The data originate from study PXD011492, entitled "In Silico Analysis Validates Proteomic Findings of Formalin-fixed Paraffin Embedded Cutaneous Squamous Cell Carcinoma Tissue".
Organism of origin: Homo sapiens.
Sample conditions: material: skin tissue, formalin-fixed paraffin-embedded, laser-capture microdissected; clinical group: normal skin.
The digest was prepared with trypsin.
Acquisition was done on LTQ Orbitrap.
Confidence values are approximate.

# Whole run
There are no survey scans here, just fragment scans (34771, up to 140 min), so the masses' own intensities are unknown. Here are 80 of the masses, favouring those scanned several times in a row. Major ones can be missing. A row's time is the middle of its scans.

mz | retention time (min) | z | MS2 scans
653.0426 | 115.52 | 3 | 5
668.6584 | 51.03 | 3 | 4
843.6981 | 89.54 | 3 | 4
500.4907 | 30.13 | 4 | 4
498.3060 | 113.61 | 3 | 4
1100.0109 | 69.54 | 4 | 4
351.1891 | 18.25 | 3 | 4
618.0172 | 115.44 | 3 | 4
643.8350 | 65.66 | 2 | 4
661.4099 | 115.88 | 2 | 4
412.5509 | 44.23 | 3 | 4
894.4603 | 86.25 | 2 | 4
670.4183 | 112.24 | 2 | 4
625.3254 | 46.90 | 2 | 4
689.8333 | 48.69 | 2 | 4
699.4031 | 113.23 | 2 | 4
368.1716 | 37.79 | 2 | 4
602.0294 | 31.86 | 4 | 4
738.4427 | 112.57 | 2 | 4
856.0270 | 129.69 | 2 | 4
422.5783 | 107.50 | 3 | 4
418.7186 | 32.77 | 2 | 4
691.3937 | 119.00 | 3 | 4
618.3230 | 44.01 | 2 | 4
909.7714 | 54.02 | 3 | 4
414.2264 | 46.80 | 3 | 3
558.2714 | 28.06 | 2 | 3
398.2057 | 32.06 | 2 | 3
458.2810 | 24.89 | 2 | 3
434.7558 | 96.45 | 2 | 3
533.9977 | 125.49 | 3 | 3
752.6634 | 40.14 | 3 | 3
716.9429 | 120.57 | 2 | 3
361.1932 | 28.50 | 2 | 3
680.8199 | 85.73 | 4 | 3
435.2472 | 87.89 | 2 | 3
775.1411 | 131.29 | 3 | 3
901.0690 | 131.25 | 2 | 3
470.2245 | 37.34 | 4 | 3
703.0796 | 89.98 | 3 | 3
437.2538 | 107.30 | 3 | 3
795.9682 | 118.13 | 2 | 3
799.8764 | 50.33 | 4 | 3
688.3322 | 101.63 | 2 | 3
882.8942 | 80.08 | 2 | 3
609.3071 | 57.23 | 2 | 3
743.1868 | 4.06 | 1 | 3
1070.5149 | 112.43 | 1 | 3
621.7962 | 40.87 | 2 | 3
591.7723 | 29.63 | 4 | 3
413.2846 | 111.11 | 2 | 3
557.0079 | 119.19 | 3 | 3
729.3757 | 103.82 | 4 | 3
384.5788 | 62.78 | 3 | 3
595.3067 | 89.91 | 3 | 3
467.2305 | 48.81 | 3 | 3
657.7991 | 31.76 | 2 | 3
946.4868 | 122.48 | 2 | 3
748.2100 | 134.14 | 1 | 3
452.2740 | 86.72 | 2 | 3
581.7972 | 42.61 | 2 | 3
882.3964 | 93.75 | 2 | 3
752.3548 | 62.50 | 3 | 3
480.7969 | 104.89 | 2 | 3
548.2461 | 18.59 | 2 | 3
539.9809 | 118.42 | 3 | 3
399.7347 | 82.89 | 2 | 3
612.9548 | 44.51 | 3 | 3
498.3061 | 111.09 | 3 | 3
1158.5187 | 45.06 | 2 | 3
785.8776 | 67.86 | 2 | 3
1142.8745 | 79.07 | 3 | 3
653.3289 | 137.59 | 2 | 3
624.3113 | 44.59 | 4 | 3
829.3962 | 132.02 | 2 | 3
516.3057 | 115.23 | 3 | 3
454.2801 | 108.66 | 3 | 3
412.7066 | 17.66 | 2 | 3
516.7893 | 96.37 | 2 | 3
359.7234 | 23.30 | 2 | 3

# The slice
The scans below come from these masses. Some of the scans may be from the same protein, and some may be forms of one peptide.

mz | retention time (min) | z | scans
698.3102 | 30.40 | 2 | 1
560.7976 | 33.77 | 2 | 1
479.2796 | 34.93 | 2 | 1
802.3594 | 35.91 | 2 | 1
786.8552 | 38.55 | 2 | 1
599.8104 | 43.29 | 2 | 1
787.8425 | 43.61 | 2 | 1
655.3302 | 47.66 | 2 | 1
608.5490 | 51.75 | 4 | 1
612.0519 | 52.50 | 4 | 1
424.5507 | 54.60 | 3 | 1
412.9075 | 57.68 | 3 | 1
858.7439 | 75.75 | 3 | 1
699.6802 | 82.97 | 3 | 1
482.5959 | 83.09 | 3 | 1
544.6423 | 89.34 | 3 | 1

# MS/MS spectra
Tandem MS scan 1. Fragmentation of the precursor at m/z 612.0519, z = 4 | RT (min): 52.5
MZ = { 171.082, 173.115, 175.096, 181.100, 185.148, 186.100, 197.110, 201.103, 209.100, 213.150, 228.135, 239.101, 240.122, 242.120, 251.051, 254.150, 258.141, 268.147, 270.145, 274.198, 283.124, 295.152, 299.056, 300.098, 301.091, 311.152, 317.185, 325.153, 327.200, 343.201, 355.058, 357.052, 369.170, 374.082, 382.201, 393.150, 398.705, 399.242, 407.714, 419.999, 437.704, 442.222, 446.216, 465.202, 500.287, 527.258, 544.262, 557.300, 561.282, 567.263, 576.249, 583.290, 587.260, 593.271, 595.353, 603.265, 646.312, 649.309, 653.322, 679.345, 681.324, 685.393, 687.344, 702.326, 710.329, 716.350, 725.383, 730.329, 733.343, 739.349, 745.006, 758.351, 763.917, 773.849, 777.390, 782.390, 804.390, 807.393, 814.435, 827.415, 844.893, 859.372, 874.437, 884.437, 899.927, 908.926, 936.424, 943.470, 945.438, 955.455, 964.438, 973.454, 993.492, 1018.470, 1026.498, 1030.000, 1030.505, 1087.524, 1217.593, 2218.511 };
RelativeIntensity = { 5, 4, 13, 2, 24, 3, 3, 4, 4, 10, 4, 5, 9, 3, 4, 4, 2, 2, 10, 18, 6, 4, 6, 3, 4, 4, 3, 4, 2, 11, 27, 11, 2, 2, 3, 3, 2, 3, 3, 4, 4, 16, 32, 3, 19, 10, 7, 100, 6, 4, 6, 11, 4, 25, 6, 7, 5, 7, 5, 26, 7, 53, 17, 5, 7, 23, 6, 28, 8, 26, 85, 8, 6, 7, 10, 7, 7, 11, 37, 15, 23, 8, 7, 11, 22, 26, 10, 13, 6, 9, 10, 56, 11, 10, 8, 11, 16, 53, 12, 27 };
Best match: VLSSIEQK[Methyl]SNEEGSEEKGPEVR
Probability correct: 0.90
Fragment ions: y5 at 557.300 | y20+++ at 745.006 | b18++ at 973.454 | y6 at 685.393 | y10 at 1087.524 | y7 at 814.435 | y13++ at 730.329 | y16++ at 908.926 | y15++ at 844.893 | y16-H2O++ at 899.927 | y4 at 500.287 | y9 at 1030.505 | y8 at 943.470 | y6++ at 343.201 | b15-H2O++ at 807.393 | y18++ at 1030.000 | b17-NH3++ at 936.424 | y17-H2O++ at 964.438 | y5-H2O++ at 270.145 | y10++ at 544.262 | b18+++ at 649.309 | y14++ at 773.849 | y7++ at 407.714 | int(EK) at 258.141

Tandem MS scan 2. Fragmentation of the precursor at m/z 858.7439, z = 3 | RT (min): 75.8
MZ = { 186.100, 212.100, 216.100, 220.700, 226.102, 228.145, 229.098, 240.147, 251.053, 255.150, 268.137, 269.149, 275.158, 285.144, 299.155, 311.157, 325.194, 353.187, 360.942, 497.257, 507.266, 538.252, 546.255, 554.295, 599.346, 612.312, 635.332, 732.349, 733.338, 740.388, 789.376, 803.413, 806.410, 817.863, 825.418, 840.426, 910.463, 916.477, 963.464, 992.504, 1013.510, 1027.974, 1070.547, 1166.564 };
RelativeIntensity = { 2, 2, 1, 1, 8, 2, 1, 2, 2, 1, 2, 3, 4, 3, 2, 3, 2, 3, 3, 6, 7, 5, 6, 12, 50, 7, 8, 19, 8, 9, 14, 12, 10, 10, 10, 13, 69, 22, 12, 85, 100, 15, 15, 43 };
Best match: unassigned

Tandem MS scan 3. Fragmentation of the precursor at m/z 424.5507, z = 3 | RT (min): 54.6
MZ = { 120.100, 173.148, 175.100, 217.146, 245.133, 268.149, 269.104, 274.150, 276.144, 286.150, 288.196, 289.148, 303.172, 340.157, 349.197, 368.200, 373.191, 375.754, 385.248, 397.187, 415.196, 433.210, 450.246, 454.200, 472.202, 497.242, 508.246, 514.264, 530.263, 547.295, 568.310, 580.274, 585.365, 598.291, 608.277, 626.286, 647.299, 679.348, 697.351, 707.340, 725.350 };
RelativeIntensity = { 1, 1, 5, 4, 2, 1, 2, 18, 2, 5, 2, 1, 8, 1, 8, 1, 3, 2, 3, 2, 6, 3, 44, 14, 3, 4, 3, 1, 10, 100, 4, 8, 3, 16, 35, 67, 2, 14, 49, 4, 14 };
Best match: EERGPGVPFQR
Probability correct: 0.99
Fragment ions: y4 at 547.295 | b6 at 626.286 | y3 at 450.246 | b6-H2O at 608.277 | y4++ at 274.150 | a6 at 598.291 | b7 at 725.350 | b4-H2O at 454.200 | y4-NH3 at 530.263 | y2 at 303.172 | b3 at 415.196 | y2-NH3 at 286.150 | b7-H2O at 707.340 | y3-NH3 at 433.210 | b3-H2O at 397.187 | int(RGPG) at 368.200

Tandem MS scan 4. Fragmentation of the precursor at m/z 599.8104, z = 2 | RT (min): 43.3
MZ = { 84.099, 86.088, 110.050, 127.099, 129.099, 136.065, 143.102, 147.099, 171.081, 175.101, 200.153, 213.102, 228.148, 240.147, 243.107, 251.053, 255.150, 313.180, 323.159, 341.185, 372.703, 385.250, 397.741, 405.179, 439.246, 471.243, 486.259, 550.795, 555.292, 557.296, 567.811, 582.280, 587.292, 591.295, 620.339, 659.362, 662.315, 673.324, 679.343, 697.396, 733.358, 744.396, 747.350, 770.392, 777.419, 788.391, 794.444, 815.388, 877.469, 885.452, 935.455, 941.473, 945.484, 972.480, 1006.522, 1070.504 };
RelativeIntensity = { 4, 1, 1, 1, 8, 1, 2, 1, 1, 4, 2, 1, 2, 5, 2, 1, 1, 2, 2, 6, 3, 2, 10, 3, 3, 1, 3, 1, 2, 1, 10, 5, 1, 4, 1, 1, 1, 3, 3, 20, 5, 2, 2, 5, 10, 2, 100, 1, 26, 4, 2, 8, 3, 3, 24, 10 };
Best match: KEM[Oxidation]PPTNPIR
Probability correct: 0.90
Fragment ions: y7 at 794.444 | b9-H2O at 1006.522 | y6 at 697.396 | y9 at 1070.504 | parent-CH4SO++ at 567.811 | y7-NH3 at 777.419 | y8 at 941.473 | parent-NH3++ at 591.295 | y8-CH4SO++ at 439.246 | b3 at 405.179 | y3 at 385.250 | y8++ at 471.243

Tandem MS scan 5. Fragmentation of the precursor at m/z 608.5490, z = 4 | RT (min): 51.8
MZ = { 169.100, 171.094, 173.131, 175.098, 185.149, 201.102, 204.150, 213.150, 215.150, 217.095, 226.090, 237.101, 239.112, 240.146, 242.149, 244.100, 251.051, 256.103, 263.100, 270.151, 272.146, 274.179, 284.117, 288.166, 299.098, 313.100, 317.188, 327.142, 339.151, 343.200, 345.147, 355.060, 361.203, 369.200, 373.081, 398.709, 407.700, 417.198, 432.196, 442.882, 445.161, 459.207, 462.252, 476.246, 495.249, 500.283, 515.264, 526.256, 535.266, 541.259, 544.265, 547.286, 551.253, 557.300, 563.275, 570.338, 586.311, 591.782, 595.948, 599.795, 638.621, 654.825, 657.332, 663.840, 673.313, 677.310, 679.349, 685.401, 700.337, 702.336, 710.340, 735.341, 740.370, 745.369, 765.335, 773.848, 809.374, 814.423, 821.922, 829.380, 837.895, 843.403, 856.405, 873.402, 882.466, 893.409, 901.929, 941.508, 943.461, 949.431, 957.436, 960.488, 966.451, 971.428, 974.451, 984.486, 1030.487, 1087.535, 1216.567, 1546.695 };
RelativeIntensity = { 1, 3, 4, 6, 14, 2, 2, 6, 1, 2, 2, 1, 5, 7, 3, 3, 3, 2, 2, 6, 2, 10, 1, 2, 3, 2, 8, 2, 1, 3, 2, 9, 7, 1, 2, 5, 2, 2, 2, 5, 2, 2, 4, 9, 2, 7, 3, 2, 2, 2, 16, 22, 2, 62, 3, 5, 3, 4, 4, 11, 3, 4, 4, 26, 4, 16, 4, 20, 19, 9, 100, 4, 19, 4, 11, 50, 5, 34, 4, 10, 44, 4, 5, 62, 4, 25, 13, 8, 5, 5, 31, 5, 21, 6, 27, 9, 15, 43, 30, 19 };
Relative to scan 1, the neutral mass is about 14.01 Da lighter. The peaks in common include scan 1's y5, y6, y6++, y7, y8, y10, y10++ and y14++. Shifted by that mass, divided by the ion's charge: that scan's b18++ to 966.451, y15++ to 837.895, y16++ to 901.929.
Best match: VLSSIEQKSNEEGSEEKGPEVR
Probability correct: 0.90
Fragment ions: y5 at 557.300 | y14++ at 773.848 | y15++ at 837.895 | y10 at 1087.535 | y7 at 814.423 | y17-H2O++ at 957.436 | y11 at 1216.567 | b12-H2O++ at 663.840 | y16-NH3++ at 893.409 | b18++ at 966.451 | y6 at 685.401 | b7-NH3 at 740.370 | y14 at 1546.695 | y10++ at 544.265 | y16++ at 901.929 | y14-NH3++ at 765.335 | b11-NH3++ at 599.795 | y15-NH3++ at 829.380 | y4 at 500.283 | y5-H2O++ at 270.151 | y8 at 943.461 | y7-H2O++ at 398.709 | b15++ at 809.374 | y12++ at 673.313 | y6++ at 343.200 | y10-H2O++ at 535.266 | int(SSIE) at 417.198 | y7+++ at 272.146

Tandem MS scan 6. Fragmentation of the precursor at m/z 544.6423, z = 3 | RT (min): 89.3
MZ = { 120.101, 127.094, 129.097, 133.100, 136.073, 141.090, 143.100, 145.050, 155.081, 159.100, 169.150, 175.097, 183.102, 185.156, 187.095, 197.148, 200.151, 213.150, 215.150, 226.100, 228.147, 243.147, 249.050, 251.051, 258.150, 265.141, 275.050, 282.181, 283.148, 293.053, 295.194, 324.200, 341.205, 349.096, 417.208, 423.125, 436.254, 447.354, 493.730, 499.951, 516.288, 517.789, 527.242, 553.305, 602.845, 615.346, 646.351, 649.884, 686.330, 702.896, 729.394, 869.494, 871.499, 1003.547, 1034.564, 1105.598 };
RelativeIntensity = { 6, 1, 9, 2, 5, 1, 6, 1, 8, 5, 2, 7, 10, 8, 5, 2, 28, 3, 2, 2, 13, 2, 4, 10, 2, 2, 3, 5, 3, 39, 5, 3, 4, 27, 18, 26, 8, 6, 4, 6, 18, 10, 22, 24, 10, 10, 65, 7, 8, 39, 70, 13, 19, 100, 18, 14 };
Best match: NLLSVAYK[Methyl]NVVGGQR
Probability correct: 0.90
Fragment ions: y7 at 729.394 | y12++ at 646.351 | y13++ at 702.896 | y10++ at 553.305 | y8 at 871.499 | y5 at 516.288 | y4 at 417.208 | y9 at 1034.564 | y10 at 1105.598 | y6 at 615.346 | y9++ at 517.789 | y11++ at 602.845 | y8++ at 436.254 | imm. Y at 136.073

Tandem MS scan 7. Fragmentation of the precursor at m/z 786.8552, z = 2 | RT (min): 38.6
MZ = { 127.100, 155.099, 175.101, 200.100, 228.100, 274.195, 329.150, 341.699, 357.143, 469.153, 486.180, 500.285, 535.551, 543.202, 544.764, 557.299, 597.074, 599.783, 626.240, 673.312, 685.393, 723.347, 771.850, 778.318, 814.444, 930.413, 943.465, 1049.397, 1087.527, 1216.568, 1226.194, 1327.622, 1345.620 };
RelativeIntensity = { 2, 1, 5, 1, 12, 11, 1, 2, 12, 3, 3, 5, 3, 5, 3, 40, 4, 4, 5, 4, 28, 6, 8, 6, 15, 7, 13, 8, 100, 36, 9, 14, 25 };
Relative to scan 5, the neutral mass is about 858.47 Da lighter. Recurring here: scan 5's y4, y5, y6, y10, y11 and y12++.
Best match: [Delta:H(2)C(2)]-SNEEGSEEKGPEVR
Probability correct: 0.70
Fragment ions: y10 at 1087.527 | y5 at 557.299 | y11 at 1216.568 | y6 at 685.393 | y12 at 1345.620 | y7 at 814.444 | y12-H2O at 1327.622 | b2 at 228.100 | b3 at 357.143 | y4 at 500.285 | b5 at 543.202 | y12++ at 673.312 | y11-H2O++ at 599.783 | b4 at 486.180 | b4-NH3 at 469.153 | a3 at 329.150 | a2 at 200.100

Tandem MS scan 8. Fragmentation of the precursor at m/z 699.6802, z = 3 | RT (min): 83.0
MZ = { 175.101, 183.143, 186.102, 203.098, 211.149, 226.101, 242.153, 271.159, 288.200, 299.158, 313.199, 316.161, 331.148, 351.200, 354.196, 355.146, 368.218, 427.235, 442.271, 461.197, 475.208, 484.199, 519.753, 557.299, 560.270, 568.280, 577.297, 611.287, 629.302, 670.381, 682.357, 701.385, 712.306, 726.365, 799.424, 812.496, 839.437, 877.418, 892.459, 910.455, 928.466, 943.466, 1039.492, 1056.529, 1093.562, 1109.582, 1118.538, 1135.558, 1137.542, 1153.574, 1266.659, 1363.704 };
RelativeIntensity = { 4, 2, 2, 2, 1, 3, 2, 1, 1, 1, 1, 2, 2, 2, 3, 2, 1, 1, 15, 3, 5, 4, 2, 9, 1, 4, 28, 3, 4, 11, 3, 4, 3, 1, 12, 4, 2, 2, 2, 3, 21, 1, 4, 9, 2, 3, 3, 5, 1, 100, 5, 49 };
Best match: MASGVTVNDEVIKVFNDMK
Probability correct: 0.35
Fragment ions: b17++ at 910.455 | y12++ at 726.365

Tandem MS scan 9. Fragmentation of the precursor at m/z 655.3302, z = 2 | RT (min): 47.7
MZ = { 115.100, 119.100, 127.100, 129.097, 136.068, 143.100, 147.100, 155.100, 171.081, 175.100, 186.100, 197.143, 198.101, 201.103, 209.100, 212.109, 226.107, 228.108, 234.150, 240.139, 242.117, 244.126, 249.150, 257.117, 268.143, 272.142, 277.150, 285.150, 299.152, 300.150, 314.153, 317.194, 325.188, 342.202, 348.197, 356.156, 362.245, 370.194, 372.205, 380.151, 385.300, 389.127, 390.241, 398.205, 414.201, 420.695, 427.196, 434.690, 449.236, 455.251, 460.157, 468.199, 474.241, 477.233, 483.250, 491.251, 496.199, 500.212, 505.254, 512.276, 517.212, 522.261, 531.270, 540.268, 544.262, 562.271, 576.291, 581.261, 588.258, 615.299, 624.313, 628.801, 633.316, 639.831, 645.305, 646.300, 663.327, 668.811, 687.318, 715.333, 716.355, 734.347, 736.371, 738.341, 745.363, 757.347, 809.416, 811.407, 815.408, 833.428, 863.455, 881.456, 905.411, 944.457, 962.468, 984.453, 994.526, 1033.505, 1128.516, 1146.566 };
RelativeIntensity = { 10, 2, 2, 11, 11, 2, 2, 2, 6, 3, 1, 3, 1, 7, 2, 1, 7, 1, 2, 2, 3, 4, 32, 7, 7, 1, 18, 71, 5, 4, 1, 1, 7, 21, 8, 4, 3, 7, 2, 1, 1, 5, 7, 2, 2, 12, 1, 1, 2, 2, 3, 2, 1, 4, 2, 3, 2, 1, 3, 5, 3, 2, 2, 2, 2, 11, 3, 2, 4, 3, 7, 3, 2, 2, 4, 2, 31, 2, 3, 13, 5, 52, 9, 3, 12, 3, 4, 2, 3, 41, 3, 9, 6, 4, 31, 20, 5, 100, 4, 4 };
Best match: YLAEVATGDDKK
Probability correct: 0.98
Fragment ions: y10 at 1033.505 | y7 at 734.347 | y8 at 833.428 | y9 at 962.468 | y6 at 663.327 | b2 at 277.150 | y5 at 562.271 | b3 at 348.197 | y3 at 390.241 | int(TGDD) at 389.127 | y7-H2O at 716.355 | int(AEV) at 300.150 | y6-H2O at 645.305 | b4 at 477.233 | y9-H2O at 944.457 | b5 at 576.291 | y8-H2O at 815.408 | y4 at 505.254 | y5-H2O at 544.262 | a4 at 449.236 | y6-NH3 at 646.300

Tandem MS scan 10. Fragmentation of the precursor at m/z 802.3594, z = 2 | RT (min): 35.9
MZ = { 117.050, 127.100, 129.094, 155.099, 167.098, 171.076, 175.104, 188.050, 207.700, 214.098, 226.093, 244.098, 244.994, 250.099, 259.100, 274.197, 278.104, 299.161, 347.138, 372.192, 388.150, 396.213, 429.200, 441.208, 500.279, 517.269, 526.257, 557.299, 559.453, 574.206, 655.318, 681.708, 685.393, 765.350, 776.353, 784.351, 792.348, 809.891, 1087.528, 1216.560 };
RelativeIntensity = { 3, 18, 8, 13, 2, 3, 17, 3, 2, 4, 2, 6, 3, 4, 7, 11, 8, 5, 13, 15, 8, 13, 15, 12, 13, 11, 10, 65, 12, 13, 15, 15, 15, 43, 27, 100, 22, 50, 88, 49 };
Compared with scan 5, this peptide measures about 827.46 Da lighter. Recurring here: that scan's y4, y5, y6, y10 and y11.
Best match: [Carbamidomethyl]-SNEEGSEEKGPEVR
Probability correct: 0.75
Fragment ions: y10 at 1087.528 | y5 at 557.299 | y11 at 1216.560 | y6 at 685.393 | b5 at 574.206 | y4 at 500.279 | b2 at 259.100

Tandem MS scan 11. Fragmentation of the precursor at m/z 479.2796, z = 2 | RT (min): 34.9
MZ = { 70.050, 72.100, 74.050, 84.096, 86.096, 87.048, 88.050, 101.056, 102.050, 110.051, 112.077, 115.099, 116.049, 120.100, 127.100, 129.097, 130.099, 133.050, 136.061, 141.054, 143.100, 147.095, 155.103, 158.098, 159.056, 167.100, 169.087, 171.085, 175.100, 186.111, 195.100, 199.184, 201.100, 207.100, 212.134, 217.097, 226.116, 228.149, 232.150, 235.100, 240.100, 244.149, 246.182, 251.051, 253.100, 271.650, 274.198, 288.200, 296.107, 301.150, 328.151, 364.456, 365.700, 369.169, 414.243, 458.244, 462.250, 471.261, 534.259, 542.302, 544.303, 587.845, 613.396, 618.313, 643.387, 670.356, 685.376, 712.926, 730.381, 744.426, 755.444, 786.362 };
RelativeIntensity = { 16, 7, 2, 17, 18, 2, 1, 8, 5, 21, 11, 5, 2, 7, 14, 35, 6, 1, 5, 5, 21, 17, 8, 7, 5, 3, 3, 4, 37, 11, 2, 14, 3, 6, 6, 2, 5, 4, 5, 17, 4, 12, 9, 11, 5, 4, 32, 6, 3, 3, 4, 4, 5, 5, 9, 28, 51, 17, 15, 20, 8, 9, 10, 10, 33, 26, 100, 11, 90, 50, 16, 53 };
Best match: [Carbamidomethyl]-RTVQQLR
Probability correct: 0.60
Fragment ions: y6 at 744.426 | y5 at 643.387 | b5 at 670.356 | b4 at 542.302 | imm. L/I at 86.096 | b3 at 414.243 | y2 at 288.200 | b4++ at 271.650

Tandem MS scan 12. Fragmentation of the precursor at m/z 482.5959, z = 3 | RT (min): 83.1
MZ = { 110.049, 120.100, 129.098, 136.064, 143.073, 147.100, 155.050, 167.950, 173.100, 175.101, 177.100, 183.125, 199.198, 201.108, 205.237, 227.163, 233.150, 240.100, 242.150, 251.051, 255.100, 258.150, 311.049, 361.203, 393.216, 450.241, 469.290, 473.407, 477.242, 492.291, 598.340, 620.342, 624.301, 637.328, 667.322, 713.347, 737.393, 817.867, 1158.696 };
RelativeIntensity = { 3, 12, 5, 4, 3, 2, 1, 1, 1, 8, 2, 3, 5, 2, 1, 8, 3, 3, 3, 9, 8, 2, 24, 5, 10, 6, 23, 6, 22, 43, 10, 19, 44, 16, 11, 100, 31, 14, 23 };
Best match: ARAGLEDLQVAFR
Probability correct: 0.90
Fragment ions: b7 at 713.347 | y4 at 492.291 | b5 at 469.290 | y5 at 620.342 | b6 at 598.340 | int(AGL) at 242.150

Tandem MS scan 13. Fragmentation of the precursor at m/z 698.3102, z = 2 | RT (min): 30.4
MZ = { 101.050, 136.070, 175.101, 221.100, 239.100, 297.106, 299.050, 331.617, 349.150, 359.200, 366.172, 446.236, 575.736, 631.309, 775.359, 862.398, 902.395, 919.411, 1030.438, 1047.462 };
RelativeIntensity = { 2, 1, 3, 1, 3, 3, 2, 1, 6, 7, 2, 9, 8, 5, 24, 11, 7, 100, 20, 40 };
Best match: YGQQGSGSGQSPSR
Probability correct: 0.99
Fragment ions: y10 at 919.411 | y11 at 1047.462 | y8 at 775.359 | y11-NH3 at 1030.438 | y9 at 862.398 | y4 at 446.236 | y3 at 359.200 | y10-NH3 at 902.395 | b3 at 349.150 | y6 at 631.309

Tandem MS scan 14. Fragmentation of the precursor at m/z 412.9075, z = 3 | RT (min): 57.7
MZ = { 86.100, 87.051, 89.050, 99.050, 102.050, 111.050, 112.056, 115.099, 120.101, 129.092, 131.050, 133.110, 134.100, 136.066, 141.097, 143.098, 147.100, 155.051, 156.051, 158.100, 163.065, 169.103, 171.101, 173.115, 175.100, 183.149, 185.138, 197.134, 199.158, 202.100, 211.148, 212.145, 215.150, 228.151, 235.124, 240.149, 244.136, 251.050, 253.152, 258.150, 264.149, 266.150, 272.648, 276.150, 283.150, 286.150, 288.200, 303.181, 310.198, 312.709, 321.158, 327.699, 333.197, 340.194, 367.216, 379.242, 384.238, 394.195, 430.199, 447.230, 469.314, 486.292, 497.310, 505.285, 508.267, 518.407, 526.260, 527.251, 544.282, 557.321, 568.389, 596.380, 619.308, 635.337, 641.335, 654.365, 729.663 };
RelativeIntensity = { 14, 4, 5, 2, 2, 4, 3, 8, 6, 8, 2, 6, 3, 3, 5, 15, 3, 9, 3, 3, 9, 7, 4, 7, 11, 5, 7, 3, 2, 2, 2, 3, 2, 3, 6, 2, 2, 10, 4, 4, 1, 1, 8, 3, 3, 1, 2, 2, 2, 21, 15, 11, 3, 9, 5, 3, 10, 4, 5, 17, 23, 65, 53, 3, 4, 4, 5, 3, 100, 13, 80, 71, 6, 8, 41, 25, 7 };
Best match: [Carbamidomethyl]-IRGLVPPNASR
Probability correct: 0.45
Fragment ions: y5 at 544.282 | a5 at 568.389 | b5 at 596.380 | b4 at 497.310 | y6 at 641.335 | y4 at 447.230 | b3 at 384.238 | y5++ at 272.648 | y4-NH3 at 430.199 | y5-NH3 at 527.251 | y2-H2O at 244.136

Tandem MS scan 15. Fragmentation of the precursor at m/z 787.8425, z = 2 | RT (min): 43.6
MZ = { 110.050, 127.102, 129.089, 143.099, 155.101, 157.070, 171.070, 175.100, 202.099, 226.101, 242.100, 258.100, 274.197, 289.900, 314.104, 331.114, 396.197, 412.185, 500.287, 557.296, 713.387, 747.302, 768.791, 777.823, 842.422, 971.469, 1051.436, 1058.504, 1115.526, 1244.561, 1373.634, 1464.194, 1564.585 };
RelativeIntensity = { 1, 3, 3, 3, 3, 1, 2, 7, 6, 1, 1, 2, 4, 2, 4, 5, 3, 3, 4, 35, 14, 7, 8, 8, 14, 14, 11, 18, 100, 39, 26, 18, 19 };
Best match: SNEEGSEEK[Formyl]GPEVR
Probability correct: 0.90
Fragment ions: y10 at 1115.526 | y11 at 1244.561 | y5 at 557.296 | y12 at 1373.634 | y9 at 1058.504 | y7 at 842.422 | y6 at 713.387 | y8 at 971.469 | y4 at 500.287

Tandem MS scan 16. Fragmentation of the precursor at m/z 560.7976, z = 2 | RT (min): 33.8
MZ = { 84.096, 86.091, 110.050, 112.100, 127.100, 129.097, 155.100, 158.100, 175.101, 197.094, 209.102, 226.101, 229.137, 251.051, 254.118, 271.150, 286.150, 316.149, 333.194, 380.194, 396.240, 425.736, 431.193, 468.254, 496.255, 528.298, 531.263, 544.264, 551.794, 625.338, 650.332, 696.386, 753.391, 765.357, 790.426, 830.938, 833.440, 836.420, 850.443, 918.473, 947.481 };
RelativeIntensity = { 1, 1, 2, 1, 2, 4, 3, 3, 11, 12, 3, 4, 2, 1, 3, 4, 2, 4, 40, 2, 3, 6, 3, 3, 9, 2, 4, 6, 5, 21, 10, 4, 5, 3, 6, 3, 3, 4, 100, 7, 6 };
Best match: NREKPHSPR
Probability correct: 0.50
Fragment ions: y7 at 850.443 | b5 at 625.338 | y4 at 496.255 | y7++ at 425.736 | parent-H2O++ at 551.794 | b2 at 271.150 | y7-NH3 at 833.440 | b4 at 528.298 | int(RE) at 286.150

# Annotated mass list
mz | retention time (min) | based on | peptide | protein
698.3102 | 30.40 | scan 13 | YGQQGSGSGQSPSR | HRNR
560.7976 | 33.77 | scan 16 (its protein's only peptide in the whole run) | NREKPHSPR (only a guess) | LINC00114, if the peptide is right (rests on one peptide)
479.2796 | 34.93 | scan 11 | [Carbamidomethyl]-RTVQQLR (uncertain) | GNG12 (or a close relative), if the peptide is right
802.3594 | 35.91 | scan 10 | [Carbamidomethyl]-SNEEGSEEKGPEVR (uncertain) | SFN, if the peptide is right
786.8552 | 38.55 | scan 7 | [Delta:H(2)C(2)]-SNEEGSEEKGPEVR (uncertain) | SFN, if the peptide is right
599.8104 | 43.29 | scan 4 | KEM[Oxidation]PPTNPIR | SFN
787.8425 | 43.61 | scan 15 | SNEEGSEEK[Formyl]GPEVR | SFN
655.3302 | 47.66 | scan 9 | YLAEVATGDDKK | SFN
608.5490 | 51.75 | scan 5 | VLSSIEQKSNEEGSEEKGPEVR | SFN
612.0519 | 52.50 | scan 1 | VLSSIEQK[Methyl]SNEEGSEEKGPEVR | SFN
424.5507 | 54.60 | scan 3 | EERGPGVPFQR | LGALS7
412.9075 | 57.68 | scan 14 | [Carbamidomethyl]-IRGLVPPNASR (only a guess) | LGALS7, if the peptide is right
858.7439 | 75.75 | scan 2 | unassigned | -
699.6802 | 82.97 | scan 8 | MASGVTVNDEVIKVFNDMK (only a guess) | -
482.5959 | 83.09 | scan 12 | ARAGLEDLQVAFR | CALML5
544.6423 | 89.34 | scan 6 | NLLSVAYK[Methyl]NVVGGQR | SFN

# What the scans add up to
- Scans 1, 4, 5, 6, 9 and 15: 5 peptides of 14-3-3 protein sigma (SFN, P31947). These scans cover residues 42-56, 61-82, 130-141 and 160-169 of its 248 residues. Scans 7 and 10 may belong here too.